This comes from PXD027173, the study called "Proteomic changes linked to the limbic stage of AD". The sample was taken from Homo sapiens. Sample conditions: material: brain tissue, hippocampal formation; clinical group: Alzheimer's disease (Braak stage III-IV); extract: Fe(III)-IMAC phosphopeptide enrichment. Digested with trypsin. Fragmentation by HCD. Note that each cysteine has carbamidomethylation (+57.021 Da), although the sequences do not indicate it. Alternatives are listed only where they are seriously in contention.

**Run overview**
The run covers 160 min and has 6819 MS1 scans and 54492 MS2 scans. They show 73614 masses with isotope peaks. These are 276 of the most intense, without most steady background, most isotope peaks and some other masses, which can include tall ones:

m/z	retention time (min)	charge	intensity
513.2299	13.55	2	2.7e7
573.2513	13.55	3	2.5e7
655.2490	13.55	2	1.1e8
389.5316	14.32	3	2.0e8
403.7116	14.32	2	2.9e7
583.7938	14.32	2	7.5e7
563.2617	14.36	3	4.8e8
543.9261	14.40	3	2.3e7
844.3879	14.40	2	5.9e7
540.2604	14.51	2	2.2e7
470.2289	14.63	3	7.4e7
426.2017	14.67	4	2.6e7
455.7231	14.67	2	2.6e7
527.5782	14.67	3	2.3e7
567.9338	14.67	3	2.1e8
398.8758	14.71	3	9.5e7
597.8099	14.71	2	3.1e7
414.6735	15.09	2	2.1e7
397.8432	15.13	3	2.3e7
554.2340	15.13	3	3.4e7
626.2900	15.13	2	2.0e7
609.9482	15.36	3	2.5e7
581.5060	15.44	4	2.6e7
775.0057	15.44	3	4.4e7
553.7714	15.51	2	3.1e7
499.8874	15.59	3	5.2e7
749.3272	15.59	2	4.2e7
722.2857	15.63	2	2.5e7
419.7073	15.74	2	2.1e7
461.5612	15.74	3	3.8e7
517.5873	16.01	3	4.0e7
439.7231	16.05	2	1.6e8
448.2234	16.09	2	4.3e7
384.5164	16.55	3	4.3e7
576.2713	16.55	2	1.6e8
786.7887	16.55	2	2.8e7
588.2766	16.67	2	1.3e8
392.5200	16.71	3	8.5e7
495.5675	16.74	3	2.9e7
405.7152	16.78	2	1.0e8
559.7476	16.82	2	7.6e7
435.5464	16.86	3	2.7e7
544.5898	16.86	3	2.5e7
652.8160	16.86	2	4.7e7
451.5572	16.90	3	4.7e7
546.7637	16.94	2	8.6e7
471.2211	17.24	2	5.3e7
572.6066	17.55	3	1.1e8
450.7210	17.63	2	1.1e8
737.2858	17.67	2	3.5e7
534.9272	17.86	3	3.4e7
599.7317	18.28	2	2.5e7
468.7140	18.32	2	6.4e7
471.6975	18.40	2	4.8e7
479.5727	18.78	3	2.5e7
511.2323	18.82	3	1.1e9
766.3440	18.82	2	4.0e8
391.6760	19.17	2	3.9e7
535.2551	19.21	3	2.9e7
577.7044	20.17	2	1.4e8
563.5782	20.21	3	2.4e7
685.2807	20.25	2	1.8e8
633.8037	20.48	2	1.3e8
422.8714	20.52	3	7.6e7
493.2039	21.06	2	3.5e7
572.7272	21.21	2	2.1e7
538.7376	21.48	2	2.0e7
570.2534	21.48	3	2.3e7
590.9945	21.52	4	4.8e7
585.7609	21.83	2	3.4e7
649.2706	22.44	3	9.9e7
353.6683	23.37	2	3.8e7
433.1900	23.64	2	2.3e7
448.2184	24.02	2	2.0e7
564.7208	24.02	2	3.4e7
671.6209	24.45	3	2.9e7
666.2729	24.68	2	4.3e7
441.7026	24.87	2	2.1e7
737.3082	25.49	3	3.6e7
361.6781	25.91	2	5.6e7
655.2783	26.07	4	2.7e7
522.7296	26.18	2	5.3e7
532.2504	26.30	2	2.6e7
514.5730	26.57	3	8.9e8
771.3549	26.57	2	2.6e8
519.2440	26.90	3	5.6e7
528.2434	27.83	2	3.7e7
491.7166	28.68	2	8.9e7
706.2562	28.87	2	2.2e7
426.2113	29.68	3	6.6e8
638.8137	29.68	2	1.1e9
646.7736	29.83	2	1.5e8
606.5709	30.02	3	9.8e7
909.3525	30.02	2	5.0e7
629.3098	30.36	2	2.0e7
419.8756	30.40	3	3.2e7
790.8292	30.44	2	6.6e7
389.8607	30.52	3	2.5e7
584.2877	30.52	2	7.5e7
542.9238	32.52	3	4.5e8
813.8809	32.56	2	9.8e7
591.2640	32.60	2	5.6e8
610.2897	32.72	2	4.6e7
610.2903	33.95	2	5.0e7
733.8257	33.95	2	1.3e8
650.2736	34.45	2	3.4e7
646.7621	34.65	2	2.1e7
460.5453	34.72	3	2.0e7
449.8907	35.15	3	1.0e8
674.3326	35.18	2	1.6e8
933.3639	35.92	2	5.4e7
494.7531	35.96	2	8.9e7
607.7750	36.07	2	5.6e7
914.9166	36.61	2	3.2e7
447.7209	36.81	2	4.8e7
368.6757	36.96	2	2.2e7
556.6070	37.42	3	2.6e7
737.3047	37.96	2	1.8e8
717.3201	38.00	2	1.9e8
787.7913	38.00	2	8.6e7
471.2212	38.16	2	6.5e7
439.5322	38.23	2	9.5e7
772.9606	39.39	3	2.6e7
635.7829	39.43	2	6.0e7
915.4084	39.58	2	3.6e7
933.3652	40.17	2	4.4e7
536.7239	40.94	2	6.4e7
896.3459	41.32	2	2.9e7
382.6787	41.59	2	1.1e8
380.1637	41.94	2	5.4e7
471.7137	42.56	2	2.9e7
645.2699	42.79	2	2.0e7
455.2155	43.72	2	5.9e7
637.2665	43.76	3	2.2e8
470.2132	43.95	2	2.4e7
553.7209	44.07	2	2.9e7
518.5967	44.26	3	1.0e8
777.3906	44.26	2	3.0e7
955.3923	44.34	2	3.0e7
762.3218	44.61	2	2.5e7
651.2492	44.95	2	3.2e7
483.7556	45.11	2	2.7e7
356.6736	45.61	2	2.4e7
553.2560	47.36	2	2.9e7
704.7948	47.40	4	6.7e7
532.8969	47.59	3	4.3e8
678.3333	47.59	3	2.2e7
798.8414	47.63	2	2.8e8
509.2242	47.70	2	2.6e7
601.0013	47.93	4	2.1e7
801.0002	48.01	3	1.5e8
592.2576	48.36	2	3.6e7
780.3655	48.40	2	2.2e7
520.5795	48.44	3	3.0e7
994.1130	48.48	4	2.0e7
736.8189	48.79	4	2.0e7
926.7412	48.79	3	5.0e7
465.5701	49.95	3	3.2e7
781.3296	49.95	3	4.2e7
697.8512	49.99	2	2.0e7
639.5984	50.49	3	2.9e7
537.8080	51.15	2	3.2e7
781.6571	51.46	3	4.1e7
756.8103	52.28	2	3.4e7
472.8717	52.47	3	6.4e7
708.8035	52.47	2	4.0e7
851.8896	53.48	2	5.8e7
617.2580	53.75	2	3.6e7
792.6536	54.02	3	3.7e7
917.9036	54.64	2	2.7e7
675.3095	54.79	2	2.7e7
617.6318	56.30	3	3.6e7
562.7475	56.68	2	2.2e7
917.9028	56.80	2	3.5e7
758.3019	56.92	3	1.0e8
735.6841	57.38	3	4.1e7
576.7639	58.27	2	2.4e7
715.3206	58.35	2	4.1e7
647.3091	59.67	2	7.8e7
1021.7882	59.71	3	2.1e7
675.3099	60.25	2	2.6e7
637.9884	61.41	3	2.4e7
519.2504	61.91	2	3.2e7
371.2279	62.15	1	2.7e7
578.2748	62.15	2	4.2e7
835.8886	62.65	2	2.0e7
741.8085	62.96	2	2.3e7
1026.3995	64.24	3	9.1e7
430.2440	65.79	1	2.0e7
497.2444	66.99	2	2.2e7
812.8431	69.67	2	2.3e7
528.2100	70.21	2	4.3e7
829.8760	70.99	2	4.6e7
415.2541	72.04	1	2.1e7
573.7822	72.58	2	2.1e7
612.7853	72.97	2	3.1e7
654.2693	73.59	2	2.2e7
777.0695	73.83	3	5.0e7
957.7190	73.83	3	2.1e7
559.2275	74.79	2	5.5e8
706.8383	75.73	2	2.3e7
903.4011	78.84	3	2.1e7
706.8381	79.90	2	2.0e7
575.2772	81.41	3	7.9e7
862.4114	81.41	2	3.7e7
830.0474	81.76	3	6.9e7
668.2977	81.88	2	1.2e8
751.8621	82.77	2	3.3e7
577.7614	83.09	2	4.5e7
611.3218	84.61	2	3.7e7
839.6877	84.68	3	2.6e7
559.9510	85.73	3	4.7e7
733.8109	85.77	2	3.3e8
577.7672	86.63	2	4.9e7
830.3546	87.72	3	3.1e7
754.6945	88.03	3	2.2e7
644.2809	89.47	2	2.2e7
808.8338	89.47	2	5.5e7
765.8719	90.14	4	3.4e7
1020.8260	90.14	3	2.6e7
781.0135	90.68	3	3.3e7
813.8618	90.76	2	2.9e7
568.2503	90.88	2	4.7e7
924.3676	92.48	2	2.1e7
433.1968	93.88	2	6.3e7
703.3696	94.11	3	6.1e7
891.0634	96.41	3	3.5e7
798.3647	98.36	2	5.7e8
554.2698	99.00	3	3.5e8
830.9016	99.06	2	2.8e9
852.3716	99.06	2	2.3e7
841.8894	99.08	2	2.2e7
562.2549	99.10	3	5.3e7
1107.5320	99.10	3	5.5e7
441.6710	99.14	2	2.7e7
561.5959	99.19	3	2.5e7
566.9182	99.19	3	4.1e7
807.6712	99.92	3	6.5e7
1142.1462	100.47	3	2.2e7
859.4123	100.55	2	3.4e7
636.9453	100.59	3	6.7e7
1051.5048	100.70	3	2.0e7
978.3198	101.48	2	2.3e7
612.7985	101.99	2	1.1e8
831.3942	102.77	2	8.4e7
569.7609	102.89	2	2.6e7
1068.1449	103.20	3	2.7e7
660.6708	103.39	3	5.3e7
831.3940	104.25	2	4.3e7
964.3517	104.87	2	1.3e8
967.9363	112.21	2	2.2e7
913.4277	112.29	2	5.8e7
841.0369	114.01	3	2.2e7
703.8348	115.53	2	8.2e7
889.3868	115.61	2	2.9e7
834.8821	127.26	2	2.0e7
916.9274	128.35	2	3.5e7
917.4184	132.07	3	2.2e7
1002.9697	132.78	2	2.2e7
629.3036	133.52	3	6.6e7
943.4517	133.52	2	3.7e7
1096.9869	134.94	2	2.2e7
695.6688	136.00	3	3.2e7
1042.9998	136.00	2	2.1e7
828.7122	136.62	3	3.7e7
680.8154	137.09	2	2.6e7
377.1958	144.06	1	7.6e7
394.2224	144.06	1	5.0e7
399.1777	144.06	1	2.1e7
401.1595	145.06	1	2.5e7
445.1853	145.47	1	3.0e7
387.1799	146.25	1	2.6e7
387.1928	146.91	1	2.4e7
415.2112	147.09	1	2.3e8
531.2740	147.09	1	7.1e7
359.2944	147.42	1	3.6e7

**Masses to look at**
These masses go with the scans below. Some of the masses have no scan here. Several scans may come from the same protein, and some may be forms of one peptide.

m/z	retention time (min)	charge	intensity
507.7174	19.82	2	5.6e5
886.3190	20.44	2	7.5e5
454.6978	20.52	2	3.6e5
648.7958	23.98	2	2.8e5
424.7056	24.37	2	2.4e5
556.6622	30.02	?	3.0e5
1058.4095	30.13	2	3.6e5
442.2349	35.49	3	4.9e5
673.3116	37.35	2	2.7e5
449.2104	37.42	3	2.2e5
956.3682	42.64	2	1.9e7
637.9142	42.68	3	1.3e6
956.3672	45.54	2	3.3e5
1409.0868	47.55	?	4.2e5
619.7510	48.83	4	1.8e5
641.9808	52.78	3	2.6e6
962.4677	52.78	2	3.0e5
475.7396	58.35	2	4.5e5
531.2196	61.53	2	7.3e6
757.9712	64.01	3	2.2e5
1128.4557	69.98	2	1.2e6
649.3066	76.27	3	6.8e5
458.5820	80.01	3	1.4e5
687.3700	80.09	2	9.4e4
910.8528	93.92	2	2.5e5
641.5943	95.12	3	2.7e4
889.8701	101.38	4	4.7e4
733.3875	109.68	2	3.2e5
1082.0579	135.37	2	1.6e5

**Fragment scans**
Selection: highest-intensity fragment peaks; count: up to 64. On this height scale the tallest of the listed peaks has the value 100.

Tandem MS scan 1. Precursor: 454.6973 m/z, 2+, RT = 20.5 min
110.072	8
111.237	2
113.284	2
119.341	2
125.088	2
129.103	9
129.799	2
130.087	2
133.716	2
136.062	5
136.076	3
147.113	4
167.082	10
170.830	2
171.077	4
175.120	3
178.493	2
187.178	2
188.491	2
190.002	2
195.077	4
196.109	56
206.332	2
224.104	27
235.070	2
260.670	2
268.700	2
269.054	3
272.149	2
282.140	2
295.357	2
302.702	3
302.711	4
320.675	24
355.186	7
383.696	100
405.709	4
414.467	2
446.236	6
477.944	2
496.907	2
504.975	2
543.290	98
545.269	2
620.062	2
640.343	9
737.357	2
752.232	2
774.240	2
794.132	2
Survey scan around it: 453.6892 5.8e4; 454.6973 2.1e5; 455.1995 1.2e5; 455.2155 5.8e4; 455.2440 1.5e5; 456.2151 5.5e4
Ions assigned:
y1 +R	175.120
y4 +SSP	446.236
y5 +P	543.290
y5^2+	272.149
y6 +P	640.343
y6^2+	320.675
b2 +TS(ph)	269.054
y7-98^2+	355.186
b2-98	171.077
p-98^2+	405.709
Candidate sequences:
1. TS(ph)PPSSPR | 95%
Protein: Liprin-alpha-4 (PPFIA4, O75335) (or a close relative)

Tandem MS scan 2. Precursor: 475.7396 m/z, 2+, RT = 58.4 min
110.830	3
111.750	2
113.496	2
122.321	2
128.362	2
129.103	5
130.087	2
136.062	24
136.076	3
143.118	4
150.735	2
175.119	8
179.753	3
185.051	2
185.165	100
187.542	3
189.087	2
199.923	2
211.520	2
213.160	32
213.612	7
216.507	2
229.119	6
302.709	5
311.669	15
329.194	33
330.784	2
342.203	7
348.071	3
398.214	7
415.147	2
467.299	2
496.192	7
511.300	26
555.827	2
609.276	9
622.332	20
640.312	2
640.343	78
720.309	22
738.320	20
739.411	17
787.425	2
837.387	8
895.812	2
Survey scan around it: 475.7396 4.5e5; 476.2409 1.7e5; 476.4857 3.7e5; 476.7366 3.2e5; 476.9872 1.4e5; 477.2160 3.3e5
Ions assigned:
y1 +R	175.119
y3 +PG	329.194
y4 +S(ph)	496.192
y5 +L	609.276
y6 +E	738.320
y7 +V	837.387
b2 +LV	213.160
b3 +E	342.203
y4-98	398.214
y5-98	511.300
y6-98	640.343
y6-18	720.309
y7-98	739.411
a2	185.165
int VE	229.119
Candidate sequences:
1. LVELS(ph)PGR | 99%
Protein: Afadin (AFDN, P55196)

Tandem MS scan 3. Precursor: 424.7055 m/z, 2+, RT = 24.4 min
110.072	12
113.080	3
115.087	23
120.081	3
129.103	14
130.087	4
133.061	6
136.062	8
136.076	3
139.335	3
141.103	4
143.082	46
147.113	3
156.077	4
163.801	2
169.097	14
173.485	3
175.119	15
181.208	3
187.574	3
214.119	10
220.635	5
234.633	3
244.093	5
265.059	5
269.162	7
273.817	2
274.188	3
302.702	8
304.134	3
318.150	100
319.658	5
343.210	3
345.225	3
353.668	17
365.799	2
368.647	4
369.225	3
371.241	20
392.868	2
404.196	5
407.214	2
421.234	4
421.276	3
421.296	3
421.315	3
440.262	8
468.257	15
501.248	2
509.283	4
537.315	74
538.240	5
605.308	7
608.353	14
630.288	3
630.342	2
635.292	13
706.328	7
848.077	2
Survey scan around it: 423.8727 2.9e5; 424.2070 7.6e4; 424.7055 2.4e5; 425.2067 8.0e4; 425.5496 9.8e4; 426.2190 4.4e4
Ions assigned:
y1 +R	175.119
y2 +V	274.188
y3 +P	371.241
y4 +S(ph)	538.240
y5 +P	635.292
y5^2+	318.150
y6 +A	706.328
y6^2+	353.668
b2 +AA	143.082
b3 +A	214.119
y4-98	440.262
y4-98^2+	220.635
y5-98	537.315
y5-98^2+	269.162
y6-98	608.353
a2	115.087
int AP-28	141.103
int AP	169.097
int PS(ph)	265.059
Candidate sequences:
1. AAAPS(ph)PVR | 99%
Protein: Paralemmin-1 (PALM, O75781)

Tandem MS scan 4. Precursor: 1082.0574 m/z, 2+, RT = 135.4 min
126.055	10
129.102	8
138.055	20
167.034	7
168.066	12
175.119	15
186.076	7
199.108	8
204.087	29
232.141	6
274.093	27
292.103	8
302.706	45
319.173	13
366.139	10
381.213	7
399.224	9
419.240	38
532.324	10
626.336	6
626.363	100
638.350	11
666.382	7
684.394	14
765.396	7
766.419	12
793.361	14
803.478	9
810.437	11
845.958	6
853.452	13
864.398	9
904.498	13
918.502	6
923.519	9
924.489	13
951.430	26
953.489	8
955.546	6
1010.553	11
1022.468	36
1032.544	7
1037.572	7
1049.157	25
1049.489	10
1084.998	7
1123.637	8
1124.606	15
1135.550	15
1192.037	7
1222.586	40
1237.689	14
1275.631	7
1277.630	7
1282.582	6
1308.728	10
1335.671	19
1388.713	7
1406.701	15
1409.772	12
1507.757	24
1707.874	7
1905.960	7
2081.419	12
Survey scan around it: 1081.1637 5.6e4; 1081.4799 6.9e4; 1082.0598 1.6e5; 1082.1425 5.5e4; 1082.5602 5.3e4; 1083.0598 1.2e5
Ions assigned:
y1 +R	175.119
y2 +G	232.141
y3 +S	319.173
y6 +PPL	626.363
y7 +S(ph)	793.361
y8 +A	864.398
y9 +S	951.430
y10 +A	1022.468
y11 +L	1135.550
y12 +S	1222.586
y13 +L	1335.671
y14 +A	1406.701
y15 +T	1507.757
y17 +SL	1707.874
y19 +PT	1905.960
y19^2+	953.489
y8-98	766.419
y9-98	853.452
y10-98	924.489
y11-98	1037.572
y12-98	1124.606
y13-98	1237.689
y14-98	1308.728
y15-98	1409.772
y19-98^2+	904.498
b7-18	638.350
b9-18	810.437
b10-18	923.519
b11-18	1010.553
b12-18	1123.637
int PT	199.108
int SIPT	399.224
Candidate sequences:
1. GSIPTSLTALSLASAS(ph)PPLSGR | 99%
Protein: Liprin-alpha-4 (PPFIA4, O75335)

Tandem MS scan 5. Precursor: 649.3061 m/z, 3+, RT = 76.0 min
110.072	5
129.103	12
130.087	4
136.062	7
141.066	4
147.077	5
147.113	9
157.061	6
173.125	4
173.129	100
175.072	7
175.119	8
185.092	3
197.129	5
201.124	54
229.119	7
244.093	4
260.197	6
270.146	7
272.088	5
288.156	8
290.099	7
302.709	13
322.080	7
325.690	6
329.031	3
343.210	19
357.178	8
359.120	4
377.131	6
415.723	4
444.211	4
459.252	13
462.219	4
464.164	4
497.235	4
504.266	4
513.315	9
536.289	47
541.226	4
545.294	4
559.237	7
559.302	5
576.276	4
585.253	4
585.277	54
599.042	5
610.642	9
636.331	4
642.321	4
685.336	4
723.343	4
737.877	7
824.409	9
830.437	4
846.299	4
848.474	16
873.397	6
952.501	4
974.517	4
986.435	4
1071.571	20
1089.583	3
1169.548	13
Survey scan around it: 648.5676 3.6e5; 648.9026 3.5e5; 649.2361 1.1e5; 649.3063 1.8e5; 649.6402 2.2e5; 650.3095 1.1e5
Ions assigned:
y1 +R	175.119
y3 +PA	343.210
y5 +GL	513.315
y6^2+ +H	325.690
y8 +PT	848.474
y11 +PGS(ph)	1169.548
y11^2+	585.277
y13^2+ +SL	685.336
y17^2+	873.397
b2 +SL	201.124
b3 +S	288.156
b5 +SS	462.219
y9-98^2+	459.252
y10-98	974.517
y11-98	1071.571
y11-98^2+	536.289
y11-18^2+	576.276
y17-98^2+	824.409
b3-18	270.146
b4-18	357.178
b5-18	444.211
b6-18	559.237
a2	173.129
int SS-28	147.077
int SS-18	157.061
int SS	175.072
int SSD-18	272.088
int SSD	290.099
int PGS(ph)	322.080
int SSSD	377.131
imm(H)	110.072
Candidate sequences:
1. SLSSSDSLPGS(ph)PTHGLPAR | 99%
Protein: Microtubule-associated serine/threonine-protein kinase 1 (MAST1, Q9Y2H9)

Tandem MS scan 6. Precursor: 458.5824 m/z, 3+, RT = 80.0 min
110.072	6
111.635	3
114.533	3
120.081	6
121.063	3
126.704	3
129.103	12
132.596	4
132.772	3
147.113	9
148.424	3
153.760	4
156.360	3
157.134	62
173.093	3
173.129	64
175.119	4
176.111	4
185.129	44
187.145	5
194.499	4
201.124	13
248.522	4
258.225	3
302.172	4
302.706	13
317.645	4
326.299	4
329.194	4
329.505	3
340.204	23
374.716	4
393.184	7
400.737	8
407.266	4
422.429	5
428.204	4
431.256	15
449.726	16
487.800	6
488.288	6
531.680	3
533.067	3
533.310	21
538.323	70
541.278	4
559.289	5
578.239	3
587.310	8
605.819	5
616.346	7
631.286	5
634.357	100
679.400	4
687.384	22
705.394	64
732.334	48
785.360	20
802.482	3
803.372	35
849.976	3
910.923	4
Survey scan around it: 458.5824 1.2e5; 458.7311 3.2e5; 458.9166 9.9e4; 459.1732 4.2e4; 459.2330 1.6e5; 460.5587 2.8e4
Ions assigned:
y1 +R	175.119
y3 +PG	329.194
y6 +PPR	679.400
y6^2+	340.204
y10^2+	587.310
b2 +TV	201.124
b3 +T	302.172
y7-98^2+	374.716
y8-98^2+	431.256
y9-98^2+	487.800
y10-98^2+	538.323
a2	173.129
Candidate sequences:
1. TVTLLS(ph)PPRPGR | 99%
Protein: Protocadherin-8 (PCDH8, O95206)

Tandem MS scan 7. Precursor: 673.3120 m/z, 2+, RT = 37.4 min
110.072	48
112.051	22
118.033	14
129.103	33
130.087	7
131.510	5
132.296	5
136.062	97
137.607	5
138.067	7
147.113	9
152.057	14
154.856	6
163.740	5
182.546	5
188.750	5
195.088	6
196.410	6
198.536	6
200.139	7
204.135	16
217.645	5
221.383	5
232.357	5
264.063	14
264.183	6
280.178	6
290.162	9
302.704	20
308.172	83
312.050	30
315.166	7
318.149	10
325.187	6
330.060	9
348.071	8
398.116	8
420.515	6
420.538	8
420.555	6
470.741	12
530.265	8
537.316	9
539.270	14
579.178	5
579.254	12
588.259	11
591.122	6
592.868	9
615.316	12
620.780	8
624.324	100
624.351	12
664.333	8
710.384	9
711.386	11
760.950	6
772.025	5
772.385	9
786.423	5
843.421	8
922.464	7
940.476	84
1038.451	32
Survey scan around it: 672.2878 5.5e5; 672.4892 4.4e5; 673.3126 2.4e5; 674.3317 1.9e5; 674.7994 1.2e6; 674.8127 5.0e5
Ions assigned:
y1 +K	147.113
y2 +G	204.135
y9	1038.451
y10^2+ +H	588.259
b3 +LGH	308.172
y1-18	129.103
y1-17	130.087
y3-18	315.166
y7-98	772.385
y8-98	843.421
y9-98	940.476
y9-98^2+	470.741
y10-98^2+	539.270
y10-18^2+	579.254
b3-18	290.162
b8-98	786.423
a3	280.178
p-98^2+	624.324
int GH	195.088
imm(H)	110.072
Candidate sequences:
1. LGHPALS(ph)QEEGK | 99%
Protein: Liprin-alpha-4 (PPFIA4, O75335)

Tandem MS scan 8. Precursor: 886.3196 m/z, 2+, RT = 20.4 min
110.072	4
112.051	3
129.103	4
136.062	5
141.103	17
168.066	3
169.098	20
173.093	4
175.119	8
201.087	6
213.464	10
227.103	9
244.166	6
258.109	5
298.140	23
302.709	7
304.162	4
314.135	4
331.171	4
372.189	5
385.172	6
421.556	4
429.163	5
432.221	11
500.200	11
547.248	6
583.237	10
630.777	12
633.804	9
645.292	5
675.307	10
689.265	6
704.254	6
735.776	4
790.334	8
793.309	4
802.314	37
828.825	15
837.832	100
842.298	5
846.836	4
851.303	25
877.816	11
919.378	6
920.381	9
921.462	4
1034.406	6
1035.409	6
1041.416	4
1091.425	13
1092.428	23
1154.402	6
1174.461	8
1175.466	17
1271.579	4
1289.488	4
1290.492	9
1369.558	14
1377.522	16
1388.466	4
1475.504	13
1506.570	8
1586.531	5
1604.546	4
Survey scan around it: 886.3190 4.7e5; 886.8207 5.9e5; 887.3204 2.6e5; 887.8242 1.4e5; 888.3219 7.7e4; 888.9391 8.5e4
Ions assigned:
y1 +R	175.119
y2 +E	304.162
y3 +Q	432.221
y4 +D	547.248
y5 +Q	675.307
y6 +D	790.334
y7 +E	919.378
y8 +D	1034.406
y9 +G	1091.425
b2 +AP	169.098
b3 +E	298.140
b4 +S	385.172
b5 +D	500.200
y10-98	1174.461
y11-98	1289.488
b6-98	583.237
a2	141.103
int PES	314.135
int PESD	429.163
y8 iso1	1035.409
Candidate sequences:
1. APESDT(ph)GDEDQDQER | 99%
Protein: Band 4.1-like protein 1 (EPB41L1, Q9H4G0)

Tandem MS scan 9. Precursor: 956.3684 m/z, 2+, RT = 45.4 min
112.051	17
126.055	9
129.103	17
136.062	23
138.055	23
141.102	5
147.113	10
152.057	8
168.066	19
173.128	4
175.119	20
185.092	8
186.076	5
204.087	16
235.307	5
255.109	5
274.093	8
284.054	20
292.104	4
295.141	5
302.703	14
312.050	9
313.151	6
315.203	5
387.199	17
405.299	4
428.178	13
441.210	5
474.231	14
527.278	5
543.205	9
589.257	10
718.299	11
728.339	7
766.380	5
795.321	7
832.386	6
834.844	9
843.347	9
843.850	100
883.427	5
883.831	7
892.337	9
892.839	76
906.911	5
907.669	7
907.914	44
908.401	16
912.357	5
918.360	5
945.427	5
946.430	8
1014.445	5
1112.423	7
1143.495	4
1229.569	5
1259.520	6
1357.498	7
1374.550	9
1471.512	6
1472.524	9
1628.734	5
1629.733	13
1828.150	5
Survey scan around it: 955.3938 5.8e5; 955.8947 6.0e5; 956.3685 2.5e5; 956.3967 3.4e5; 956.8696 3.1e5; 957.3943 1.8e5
Ions assigned:
y1 +R	175.119
y3 +PD	387.199
y4 +S	474.231
y5 +D	589.257
y6 +E	718.299
y9 +GGI	945.427
y10 +S(ph)	1112.423
y13 +DDE	1471.512
y16^2+ +PSQ	892.337
b4	313.151
b5 +Q	441.210
y10-98	1014.445
y11-98	1143.495
y16-98^2+	843.347
y16-17^2+	883.831
b4-18	295.141
y13 iso1	1472.524
Candidate sequences:
1. GAPSQDDES(ph)GGIEDSPDR | 99%
Protein: Band 4.1-like protein 1 (EPB41L1, Q9H4G0)

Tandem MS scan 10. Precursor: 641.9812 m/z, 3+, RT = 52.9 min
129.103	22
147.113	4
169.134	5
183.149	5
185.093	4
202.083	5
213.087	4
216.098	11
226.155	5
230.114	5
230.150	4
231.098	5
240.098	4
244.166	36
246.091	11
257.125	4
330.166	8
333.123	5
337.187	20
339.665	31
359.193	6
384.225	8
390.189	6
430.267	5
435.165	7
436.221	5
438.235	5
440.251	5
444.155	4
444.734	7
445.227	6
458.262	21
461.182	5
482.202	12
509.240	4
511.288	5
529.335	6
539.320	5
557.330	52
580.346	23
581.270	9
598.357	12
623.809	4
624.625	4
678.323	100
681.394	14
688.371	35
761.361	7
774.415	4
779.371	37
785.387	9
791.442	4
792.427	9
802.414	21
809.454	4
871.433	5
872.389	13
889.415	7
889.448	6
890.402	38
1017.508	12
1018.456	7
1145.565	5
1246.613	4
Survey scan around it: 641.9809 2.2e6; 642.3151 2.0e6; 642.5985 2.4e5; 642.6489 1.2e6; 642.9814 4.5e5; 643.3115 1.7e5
Ions assigned:
y1 +K	147.113
y2 +P	244.166
y4 +GT(ph)	482.202
y5 +V	581.270
y6 +P	678.323
y6^2+	339.665
y7 +T	779.371
y7^2+	390.189
b2 +KT	230.150
b3 +E	359.193
b4 +V	458.262
b5 +V	557.330
b6 +M	688.371
b7 +N	802.414
b8 +S	889.448
b8^2+	445.227
b9 +Q	1017.508
b10 +Q	1145.565
b11 +T	1246.613
b11^2+	623.809
b16^2+	889.415
y1-18	129.103
y2-18	226.155
y4-98	384.225
y6-98	580.346
y7-98	681.394
y7-18	761.361
y8-98	809.454
y8-17	890.402
y9-17	1018.456
y9-18^2+	509.240
b4-18	440.251
b5-18	539.320
b7-17	785.387
b8-18	871.433
b8-18^2+	436.221
a4	430.267
a5	529.335
a7	774.415
int NS	202.083
int TE-18	213.087
int SQ	216.098
int QT	230.114
int TE	231.098
int MN	246.091
int QQ	257.125
int TEV	330.166
int MNS	333.123
int PVGT(ph)	435.165
int MNSQ	461.182
Candidate sequences:
1. KTEVVMNSQQTPVGT(ph)PK | 99%
Protein: Paralemmin-1 (PALM, O75781)

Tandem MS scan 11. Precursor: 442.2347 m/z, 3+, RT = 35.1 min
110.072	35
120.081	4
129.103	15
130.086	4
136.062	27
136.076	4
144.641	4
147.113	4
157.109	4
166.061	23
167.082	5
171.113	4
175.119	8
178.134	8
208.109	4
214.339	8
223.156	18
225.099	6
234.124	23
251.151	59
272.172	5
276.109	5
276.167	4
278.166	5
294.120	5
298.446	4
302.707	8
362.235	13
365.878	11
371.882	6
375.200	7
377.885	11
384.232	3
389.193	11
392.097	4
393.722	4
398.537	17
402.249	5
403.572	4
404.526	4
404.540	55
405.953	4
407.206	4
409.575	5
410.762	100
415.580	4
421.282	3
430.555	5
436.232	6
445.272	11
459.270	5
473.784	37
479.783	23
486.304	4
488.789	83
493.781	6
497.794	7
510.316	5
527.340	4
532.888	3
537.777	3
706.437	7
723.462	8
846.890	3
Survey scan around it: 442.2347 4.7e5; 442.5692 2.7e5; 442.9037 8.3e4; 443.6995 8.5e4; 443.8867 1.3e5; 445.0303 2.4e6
Ions assigned:
y1 +R	175.119
y2 +P	272.172
y4 +VR	527.340
y6 +PV	723.462
y6^2+	362.235
y7^2+ +P	410.762
y9^2+ +SS(ph)	537.777
y10^3+ +H	404.540
b2 +LH	251.151
y1-18	157.109
y4-17	510.316
y6-17	706.437
y7-17^2+	402.249
y8-98^2+	445.272
y9-98^2+	488.789
b4-98	407.206
a2	223.156
p-98^3+	409.575
p-18^3+	436.232
int HS	225.099
int HSS(ph)	392.097
imm(H)	110.072
Candidate sequences:
1. LHSS(ph)PPVVRPR | 90%
2. LHS(ph)SPPVVRPR | 5%
The fragments leave the site open.
Protein: Microtubule-associated serine/threonine-protein kinase 1 (MAST1, Q9Y2H9)

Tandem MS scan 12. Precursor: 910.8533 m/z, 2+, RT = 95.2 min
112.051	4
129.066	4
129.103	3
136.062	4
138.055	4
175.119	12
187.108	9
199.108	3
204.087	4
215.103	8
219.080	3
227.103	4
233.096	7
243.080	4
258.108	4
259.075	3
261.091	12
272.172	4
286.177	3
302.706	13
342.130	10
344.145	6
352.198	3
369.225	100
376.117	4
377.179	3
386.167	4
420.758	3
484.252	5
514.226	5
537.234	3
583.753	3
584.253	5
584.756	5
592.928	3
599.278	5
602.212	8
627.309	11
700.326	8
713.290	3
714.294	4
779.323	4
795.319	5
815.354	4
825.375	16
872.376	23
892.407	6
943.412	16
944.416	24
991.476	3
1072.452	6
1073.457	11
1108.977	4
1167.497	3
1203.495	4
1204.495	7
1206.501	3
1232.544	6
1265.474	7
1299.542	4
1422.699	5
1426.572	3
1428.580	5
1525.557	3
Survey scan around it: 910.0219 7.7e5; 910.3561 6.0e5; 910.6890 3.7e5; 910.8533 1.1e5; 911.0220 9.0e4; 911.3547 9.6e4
Ions assigned:
y1 +R	175.119
y2 +P	272.172
y3 +P	369.225
y4 +D	484.252
y5 +D	599.278
y6 +T	700.326
y7 +D	815.354
y8 +G	872.376
y9 +A	943.412
y10 +E	1072.452
b2 +PE	227.103
b3 +D	342.130
b5 +ME	602.212
y3-17	352.198
a2	199.108
int AG	129.066
int ME-28	233.096
int ME-18	243.080
int EAG	258.108
int ME	261.091
int EDM	376.117
Candidate sequences:
1. PEDMEM(ox)EAGDTDDPPR | 65%
2. PEDM(ox)EMEAGDTDDPPR | 35%
The fragments leave the site open.
Protein: Ubiquitin carboxyl-terminal hydrolase 7 (USP7, Q93009)

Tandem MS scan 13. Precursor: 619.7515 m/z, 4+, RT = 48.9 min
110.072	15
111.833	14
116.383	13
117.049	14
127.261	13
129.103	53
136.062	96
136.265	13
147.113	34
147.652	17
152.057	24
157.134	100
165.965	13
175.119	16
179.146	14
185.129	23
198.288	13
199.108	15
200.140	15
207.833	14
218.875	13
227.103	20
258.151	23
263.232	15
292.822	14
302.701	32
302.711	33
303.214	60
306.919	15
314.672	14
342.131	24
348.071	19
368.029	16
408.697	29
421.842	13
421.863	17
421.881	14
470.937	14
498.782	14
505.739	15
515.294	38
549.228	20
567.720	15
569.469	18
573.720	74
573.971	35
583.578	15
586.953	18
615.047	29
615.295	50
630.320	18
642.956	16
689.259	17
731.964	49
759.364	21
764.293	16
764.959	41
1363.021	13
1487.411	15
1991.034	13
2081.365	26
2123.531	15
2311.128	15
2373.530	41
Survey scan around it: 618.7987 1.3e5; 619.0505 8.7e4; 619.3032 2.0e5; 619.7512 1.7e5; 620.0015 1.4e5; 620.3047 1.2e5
Ions assigned:
y1 +R	175.119
y2 +K	303.214
y4 +PD	515.294
y4^2+	258.151
y5 +D	630.320
y6 +E	759.364
y7^2+ +G	408.697
y18^3+	689.259
y20^4+ +PE	573.720
b2 +AI	185.129
b14-18^2+	764.293
a2	157.134
int PED	342.131
imm(H)	110.072
y20^4+ iso1	573.971
Candidate sequences:
1. AIPEDAVHEDS(ph)GDEDGEDPDKR | 90%
Protein: Histone deacetylase 2 (HDAC2, Q92769)

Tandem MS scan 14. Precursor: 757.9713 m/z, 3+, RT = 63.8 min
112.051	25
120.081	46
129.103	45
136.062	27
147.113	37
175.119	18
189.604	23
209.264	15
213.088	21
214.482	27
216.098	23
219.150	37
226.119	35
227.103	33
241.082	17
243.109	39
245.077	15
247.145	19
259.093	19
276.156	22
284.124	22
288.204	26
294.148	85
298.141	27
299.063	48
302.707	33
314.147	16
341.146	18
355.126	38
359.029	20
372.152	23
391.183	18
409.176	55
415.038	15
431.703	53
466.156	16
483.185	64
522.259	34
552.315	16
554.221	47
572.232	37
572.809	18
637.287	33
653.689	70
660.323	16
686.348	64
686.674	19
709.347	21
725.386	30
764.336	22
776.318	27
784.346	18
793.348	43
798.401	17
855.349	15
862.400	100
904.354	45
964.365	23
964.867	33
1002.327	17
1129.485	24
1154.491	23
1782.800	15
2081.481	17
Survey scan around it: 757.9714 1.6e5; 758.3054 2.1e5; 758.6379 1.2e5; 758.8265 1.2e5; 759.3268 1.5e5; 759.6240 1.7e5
Ions assigned:
y1 +K	147.113
y2 +M(ox)	294.148
y3 +D	409.176
y4 +L	522.259
y5 +D	637.287
y7 +PQ	862.400
y7^2+	431.703
b2 +EE	259.093
b5 +NQA	572.232
b8 +GPE	855.349
y1-18	129.103
y7-64	798.401
b2-18	241.082
b3-18	355.126
b4-18	483.185
b5-18	554.221
int AGP	226.119
int GPE	284.124
int PEA	298.141
int NQA	314.147
int DPQ	341.146
int ENQ	372.152
Candidate sequences:
1. EENQAGPEATTS(ph)DPQDLDM(ox)K | 40%
2. EENQAGPEATT(ph)SDPQDLDM(ox)K | 30%
3. EENQAGPEAT(ph)TSDPQDLDM(ox)K | 20%
The fragments leave the site open.
Protein: Paralemmin-1 (PALM, O75781)

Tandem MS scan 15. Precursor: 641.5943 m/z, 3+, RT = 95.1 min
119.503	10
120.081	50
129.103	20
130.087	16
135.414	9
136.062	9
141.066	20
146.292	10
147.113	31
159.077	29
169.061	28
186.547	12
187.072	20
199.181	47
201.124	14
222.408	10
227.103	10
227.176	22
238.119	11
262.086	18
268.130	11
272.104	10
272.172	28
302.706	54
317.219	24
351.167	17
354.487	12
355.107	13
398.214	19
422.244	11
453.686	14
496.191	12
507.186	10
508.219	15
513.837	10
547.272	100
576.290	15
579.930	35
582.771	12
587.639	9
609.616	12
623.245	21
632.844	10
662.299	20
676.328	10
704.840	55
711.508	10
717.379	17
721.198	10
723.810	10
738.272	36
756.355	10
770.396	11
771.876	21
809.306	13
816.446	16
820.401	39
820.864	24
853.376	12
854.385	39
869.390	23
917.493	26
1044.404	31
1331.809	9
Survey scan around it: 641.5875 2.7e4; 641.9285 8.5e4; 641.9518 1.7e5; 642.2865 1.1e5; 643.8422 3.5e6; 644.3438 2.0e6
Ions assigned:
y4	508.219
y5 +D	623.245
y6 +D	738.272
y7 +A	809.306
y8^2+ +P	453.686
b2 +LL	227.176
a2	199.181
imm(F)	120.081
Candidate sequences:
1. LLQTCFSS(ph)PADDSMDR | 45%
2. LLQTCFS(ph)SPADDSMDR | 30%
3. LLQT(ph)CFSSPADDSMDR | 10%
The fragments leave the site open.
Protein: Hsp70-binding protein 1 (HSPBP1, Q9NZL4)

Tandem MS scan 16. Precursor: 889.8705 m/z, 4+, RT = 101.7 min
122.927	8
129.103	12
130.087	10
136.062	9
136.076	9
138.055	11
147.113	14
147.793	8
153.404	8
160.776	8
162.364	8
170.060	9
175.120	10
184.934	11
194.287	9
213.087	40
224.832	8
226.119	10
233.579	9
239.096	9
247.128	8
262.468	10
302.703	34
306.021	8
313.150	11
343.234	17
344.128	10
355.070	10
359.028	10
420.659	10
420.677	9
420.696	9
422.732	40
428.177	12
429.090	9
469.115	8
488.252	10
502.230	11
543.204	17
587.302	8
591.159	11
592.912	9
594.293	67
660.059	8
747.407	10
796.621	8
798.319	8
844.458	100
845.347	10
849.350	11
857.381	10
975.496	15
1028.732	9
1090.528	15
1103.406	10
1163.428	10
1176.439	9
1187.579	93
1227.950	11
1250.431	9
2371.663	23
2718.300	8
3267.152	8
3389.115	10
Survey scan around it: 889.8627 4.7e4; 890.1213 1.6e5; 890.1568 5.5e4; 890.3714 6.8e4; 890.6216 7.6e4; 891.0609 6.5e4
Ions assigned:
y1 +K	147.113
y3 +PV	343.234
y6 +QFE	747.407
y7 +P	844.458
y7^2+	422.732
y8 +M	975.496
y8^2+	488.252
y9 +D	1090.528
y10 +P	1187.579
y10^2+	594.293
b3 +GAP	226.119
b4 +S	313.150
y1-18	129.103
y1-17	130.087
b23-18^2+	1176.439
int PD	213.087
int PDM	344.128
int PSQD	428.177
int PQFE	502.230
int PSQDD	543.204
Candidate sequences:
1. GAPSQDDESGGIEDS(ph)PDRGACSTPDMPQFEPVK | 60%
2. GAPSQDDES(ph)GGIEDSPDRGACSTPDMPQFEPVK | 15%
3. GAPSQDDESGGIEDSPDRGACST(ph)PDMPQFEPVK | 5%
4. GAPSQDDESGGIEDSPDRGACS(ph)TPDMPQFEPVK | 5%
The fragments leave the site open.
Protein: Band 4.1-like protein 1 (EPB41L1, Q9H4G0)

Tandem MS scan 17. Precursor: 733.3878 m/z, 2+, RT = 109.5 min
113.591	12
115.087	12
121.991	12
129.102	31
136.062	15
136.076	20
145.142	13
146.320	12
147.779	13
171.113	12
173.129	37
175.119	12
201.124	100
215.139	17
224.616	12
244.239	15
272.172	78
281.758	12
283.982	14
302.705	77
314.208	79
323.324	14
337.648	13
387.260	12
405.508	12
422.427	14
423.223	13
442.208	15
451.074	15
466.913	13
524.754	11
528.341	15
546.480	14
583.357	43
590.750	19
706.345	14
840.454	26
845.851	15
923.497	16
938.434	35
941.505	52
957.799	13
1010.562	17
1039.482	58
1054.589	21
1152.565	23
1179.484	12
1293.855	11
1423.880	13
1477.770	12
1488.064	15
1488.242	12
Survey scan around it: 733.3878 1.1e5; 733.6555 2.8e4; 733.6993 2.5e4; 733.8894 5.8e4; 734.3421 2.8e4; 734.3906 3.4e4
Ions assigned:
y1 +R	175.119
y2 +P	272.172
y5 +PTL	583.357
y8 +STS(ph)	938.434
y9 +T	1039.482
y10 +L	1152.565
b2 +SL	201.124
b3 +I	314.208
b5 +LT	528.341
y8-98	840.454
y9-98	941.505
y10-98	1054.589
a2	173.129
int LT	215.139
Candidate sequences:
1. SLILTSTS(ph)PTLPR | 75%
2. SLILTS(ph)TSPTLPR | 15%
3. SLILTST(ph)SPTLPR | 10%
The fragments leave the site open.
Protein: Microtubule-associated serine/threonine-protein kinase 1 (MAST1, Q9Y2H9)

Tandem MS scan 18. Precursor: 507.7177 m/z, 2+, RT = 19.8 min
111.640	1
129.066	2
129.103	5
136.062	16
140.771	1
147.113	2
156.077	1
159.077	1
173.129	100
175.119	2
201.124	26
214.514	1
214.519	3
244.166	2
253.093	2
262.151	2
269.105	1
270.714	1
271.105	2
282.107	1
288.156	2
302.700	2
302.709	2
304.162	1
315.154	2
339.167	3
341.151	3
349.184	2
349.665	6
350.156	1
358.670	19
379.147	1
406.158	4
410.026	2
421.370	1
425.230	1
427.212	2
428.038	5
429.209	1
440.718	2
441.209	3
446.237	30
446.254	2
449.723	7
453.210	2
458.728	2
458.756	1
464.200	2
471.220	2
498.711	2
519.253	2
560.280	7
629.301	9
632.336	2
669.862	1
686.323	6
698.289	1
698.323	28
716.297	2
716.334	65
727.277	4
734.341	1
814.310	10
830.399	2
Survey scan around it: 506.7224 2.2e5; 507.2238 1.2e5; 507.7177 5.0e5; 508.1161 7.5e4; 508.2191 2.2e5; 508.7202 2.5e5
Ions assigned:
y1 +R	175.119
y2 +S	262.151
y3 +S	349.184
y4 +P	446.237
y5 +N	560.280
y6 +S(ph)	727.277
y7 +S	814.310
y8^2+ +L	464.200
b2 +SL	201.124
b3 +S	288.156
y4-17	429.209
y6-98	629.301
y6-98^2+	315.154
y7-98	716.334
y7-98^2+	358.670
b5-98	471.220
a2	173.129
p-98^2+	458.728
p-18^2+	498.711
Candidate sequences:
1. SLSS(ph)NPSSR | 99%
Protein: Microtubule-associated serine/threonine-protein kinase 1 (MAST1, Q9Y2H9) (or a close relative)

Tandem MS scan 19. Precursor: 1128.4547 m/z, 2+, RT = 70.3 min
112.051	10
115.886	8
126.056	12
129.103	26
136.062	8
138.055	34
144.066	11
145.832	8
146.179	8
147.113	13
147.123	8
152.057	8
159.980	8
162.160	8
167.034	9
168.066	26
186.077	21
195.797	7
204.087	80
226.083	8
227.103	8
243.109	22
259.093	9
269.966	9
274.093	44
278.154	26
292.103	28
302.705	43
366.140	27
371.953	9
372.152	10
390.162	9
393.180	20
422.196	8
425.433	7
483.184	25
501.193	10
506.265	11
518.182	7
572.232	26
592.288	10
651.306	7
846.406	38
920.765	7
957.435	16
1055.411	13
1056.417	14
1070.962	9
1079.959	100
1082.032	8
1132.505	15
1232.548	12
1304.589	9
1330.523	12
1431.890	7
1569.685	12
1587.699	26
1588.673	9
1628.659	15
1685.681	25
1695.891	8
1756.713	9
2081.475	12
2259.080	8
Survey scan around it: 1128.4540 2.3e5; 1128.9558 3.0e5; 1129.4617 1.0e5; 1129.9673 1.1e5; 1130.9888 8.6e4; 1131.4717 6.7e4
Ions assigned:
y1 +K	147.113
y2 +M	278.154
y3 +D	393.180
y4 +L	506.265
y7 +PQD	846.406
y11	1330.523
b2 +EE	259.093
b4 +NQ	501.193
b5 +A	572.232
y1-18	129.103
y11-98	1232.548
y19-17^2+	1055.411
b4-18	483.184
Candidate sequences:
1. EENQAGPEATTS(ph)DPQDLDMK | 50%
2. EENQAGPEATT(ph)SDPQDLDMK | 20%
3. EENQAGPEAT(ph)TSDPQDLDMK | 20%
The fragments leave the site open.
Protein: Paralemmin-1 (PALM, O75781)

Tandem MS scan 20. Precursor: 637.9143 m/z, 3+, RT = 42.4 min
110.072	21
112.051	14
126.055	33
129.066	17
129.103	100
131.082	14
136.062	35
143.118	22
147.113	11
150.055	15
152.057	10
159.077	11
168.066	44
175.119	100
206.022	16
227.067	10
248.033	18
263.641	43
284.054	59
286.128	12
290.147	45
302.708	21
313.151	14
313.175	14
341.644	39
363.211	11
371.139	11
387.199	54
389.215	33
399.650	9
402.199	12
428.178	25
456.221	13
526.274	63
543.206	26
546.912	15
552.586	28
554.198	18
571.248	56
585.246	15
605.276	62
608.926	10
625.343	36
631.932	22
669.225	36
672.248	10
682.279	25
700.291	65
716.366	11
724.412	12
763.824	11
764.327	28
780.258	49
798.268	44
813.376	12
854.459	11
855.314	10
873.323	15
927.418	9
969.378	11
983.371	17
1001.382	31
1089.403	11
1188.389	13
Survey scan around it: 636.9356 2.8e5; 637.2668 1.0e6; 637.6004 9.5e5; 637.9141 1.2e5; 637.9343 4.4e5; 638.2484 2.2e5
The same neutral mass as scan 9, in a different charge state, but 3 min earlier. A modification may sit on another residue here, which would move the fragments between the two sites. Recurring here: that scan's b4, y1 and y3.
Ions assigned:
y1 +R	175.119
y2 +D	290.147
y3 +P	387.199
y4 +S(ph)	554.198
y5 +D	669.225
y6 +E	798.268
b2 +GA	129.066
b4 +PS	313.151
b11	1001.382
y4-98	456.221
y5-98	571.248
y5-98^2+	286.128
y6-98	700.291
y6-18	780.258
y7-98	813.376
y9-98	927.418
b11-18	983.371
int PSQD	428.178
int PSQDD	543.206
int PSQDDE	672.248
Candidate sequences:
1. GAPSQDDESGGIEDS(ph)PDR | 99%
Protein: Band 4.1-like protein 1 (EPB41L1, Q9H4G0)

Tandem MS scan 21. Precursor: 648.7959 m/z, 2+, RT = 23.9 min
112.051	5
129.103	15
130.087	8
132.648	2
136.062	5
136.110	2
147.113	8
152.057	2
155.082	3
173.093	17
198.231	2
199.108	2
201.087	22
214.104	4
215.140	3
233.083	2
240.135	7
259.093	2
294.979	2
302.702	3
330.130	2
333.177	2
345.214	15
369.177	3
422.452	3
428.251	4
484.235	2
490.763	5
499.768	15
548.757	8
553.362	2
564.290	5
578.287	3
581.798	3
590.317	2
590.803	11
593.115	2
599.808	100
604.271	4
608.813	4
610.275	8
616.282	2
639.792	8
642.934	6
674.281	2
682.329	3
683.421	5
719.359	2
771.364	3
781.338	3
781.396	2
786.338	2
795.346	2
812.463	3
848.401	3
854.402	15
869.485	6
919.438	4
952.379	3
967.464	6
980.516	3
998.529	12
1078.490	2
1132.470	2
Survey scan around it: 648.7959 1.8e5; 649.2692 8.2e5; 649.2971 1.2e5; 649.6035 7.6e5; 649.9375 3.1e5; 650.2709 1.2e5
Ions assigned:
y1 +K	147.113
y3 +PT	345.214
y5 +RT(ph)	682.329
y6 +V	781.396
y8 +GE	967.464
y8^2+	484.235
y9^2+ +E	548.757
b2 +AE	201.087
b3 +E	330.130
b7	771.364
b8 +T(ph)	952.379
y1-18	129.103
y1-17	130.087
y4-98	428.251
y6-98	683.421
y7-98	812.463
y8-98	869.485
y9-98	998.529
y9-18	1078.490
y9-98^2+	499.768
y10-98^2+	564.290
y10-18^2+	604.271
b8-98	854.402
b10-18	1132.470
a2	173.093
p-98^2+	599.808
p-18^2+	639.792
int PT	199.108
int EE	259.093
Candidate sequences:
1. AEEGEVRT(ph)PTK | 99%
Protein: Band 4.1-like protein 1 (EPB41L1, Q9H4G0)

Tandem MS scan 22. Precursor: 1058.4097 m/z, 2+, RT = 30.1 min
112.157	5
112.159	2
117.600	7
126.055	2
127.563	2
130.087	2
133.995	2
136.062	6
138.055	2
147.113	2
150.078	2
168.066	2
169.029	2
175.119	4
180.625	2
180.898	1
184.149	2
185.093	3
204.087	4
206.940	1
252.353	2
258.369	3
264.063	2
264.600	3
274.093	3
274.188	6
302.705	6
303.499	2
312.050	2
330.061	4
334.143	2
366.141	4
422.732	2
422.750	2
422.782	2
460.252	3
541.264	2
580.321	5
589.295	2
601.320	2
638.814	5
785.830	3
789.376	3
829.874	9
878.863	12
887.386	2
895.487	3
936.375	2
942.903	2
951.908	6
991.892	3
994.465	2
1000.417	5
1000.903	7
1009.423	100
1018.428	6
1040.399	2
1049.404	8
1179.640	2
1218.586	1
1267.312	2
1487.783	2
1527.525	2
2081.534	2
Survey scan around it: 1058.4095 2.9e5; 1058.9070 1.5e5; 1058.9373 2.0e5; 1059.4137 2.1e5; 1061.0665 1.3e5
Ions assigned:
y1 +R	175.119
y2 +V	274.188
y4 +GE	460.252
y5 +E	589.295
y7 +AE	789.376
y14^2+	785.830
y16^2+ +GE	878.863
y17^2+ +D	936.375
y18^2+ +E	1000.903
b14	1527.525
y16-98^2+	829.874
y17-98^2+	887.386
y18-98^2+	951.908
y18-18^2+	991.892
p-98^2+	1009.423
p-18^2+	1049.404
Candidate sequences:
1. DEDGESGGQRS(ph)EAEEGEVR | 55%
2. DEDGES(ph)GGQRSEAEEGEVR | 40%
The fragments leave the site open.
Protein: Band 4.1-like protein 1 (EPB41L1, Q9H4G0)

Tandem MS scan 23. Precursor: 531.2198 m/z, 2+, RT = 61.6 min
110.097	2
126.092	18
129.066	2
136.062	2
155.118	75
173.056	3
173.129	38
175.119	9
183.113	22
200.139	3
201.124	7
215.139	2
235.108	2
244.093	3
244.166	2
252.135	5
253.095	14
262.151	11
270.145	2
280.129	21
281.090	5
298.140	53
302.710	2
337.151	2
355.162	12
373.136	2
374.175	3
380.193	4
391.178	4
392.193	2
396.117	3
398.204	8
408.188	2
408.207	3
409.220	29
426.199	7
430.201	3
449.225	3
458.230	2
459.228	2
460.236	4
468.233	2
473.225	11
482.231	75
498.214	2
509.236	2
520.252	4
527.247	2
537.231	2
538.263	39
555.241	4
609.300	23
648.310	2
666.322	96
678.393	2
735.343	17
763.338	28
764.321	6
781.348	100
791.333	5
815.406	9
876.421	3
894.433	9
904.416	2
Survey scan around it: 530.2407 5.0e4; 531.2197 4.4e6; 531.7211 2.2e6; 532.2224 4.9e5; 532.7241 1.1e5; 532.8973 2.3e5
Ions assigned:
y1 +R	175.119
y2 +S	262.151
y3 +F	409.220
y4 +E	538.263
y5 +A	609.300
y6 +G	666.322
y7 +D	781.348
y7^2+	391.178
y8 +L	894.433
b2 +S(ph)L	281.090
b3 +D	396.117
y3-17	392.193
y4-18	520.252
y6-18	648.310
y7-18	763.338
y7-17	764.321
y8-18	876.421
b2-98	183.113
b3-98	298.140
b4-98	355.162
b5-98	426.199
b6-98	555.241
a2	253.095
p-98^2+	482.231
int GA	129.066
int DG	173.056
int FS	235.108
int DGA	244.093
int DGAE	373.136
Candidate sequences:
1. S(ph)LDGAEFSR | 99%
Protein: Band 4.1-like protein 1 (EPB41L1, Q9H4G0)

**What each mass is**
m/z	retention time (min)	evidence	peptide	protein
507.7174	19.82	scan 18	SLSS(ph)NPSSR	MAST1 (or a close relative)
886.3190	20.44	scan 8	APESDT(ph)GDEDQDQER	EPB41L1
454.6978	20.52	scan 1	TS(ph)PPSSPR	PPFIA4 (or a close relative)
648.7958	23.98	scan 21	AEEGEVRT(ph)PTK	EPB41L1
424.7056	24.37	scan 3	AAAPS(ph)PVR	PALM
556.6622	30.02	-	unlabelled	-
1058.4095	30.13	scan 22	DEDGESGGQRS(ph)EAEEGEVR (site uncertain)	EPB41L1
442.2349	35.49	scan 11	LHSS(ph)PPVVRPR (site uncertain)	MAST1
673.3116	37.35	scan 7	LGHPALS(ph)QEEGK	PPFIA4
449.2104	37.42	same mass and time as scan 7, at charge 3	LGHPALS(ph)QEEGK	PPFIA4
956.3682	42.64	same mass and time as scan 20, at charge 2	GAPSQDDESGGIEDS(ph)PDR	EPB41L1
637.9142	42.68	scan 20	GAPSQDDESGGIEDS(ph)PDR	EPB41L1
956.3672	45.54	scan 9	GAPSQDDES(ph)GGIEDSPDR	EPB41L1
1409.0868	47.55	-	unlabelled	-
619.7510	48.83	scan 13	AIPEDAVHEDS(ph)GDEDGEDPDKR	HDAC2
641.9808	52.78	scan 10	KTEVVMNSQQTPVGT(ph)PK	PALM
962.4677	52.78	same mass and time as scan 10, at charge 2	KTEVVMNSQQTPVGT(ph)PK	PALM
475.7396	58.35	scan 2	LVELS(ph)PGR	AFDN
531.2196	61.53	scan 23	S(ph)LDGAEFSR	EPB41L1
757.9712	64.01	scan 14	EENQAGPEATTS(ph)DPQDLDM(ox)K (site uncertain)	PALM
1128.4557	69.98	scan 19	EENQAGPEATTS(ph)DPQDLDMK (site uncertain)	PALM
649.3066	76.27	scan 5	SLSSSDSLPGS(ph)PTHGLPAR	MAST1
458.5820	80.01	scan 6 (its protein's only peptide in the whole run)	TVTLLS(ph)PPRPGR	PCDH8 (rests on one peptide)
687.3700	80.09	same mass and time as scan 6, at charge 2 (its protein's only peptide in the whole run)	TVTLLS(ph)PPRPGR	PCDH8 (rests on one peptide)
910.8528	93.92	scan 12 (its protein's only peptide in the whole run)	PEDMEM(ox)EAGDTDDPPR (site uncertain)	USP7 (rests on one peptide)
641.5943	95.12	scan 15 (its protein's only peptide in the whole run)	LLQTCFSS(ph)PADDSMDR (site uncertain)	HSPBP1 (rests on one peptide)
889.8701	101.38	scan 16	GAPSQDDESGGIEDS(ph)PDRGACSTPDMPQFEPVK (site uncertain)	EPB41L1
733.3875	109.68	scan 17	SLILTSTS(ph)PTLPR (site uncertain)	MAST1
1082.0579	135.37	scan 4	GSIPTSLTALSLASAS(ph)PPLSGR	PPFIA4

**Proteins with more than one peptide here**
- Scans 1, 4 and 7: 3 peptides of Liprin-alpha-4 (PPFIA4, O75335). These scans cover residues 625-646, 699-706 and 713-724 of its 1185 residues. 1 of the peptides could also come from a close relative.
- Scans 3, 10, 14 and 19: 3 peptides of Paralemmin-1 (PALM, O75781). These scans cover residues 112-119, 131-147 and 358-377 of its 387 residues.
- Scans 5, 11, 17 and 18: 4 peptides of Microtubule-associated serine/threonine-protein kinase 1 (MAST1, Q9Y2H9). These scans cover residues 36-48, 941-949, 1117-1135 and 1239-1249 of its 1570 residues. 1 of the peptides could also come from a close relative.
- Scans 8, 9, 16, 20, 21, 22 and 23: 6 peptides of Band 4.1-like protein 1 (EPB41L1, Q9H4G0). These scans cover residues 430-438, 456-478, 575-589 and 664-696 of its 881 residues.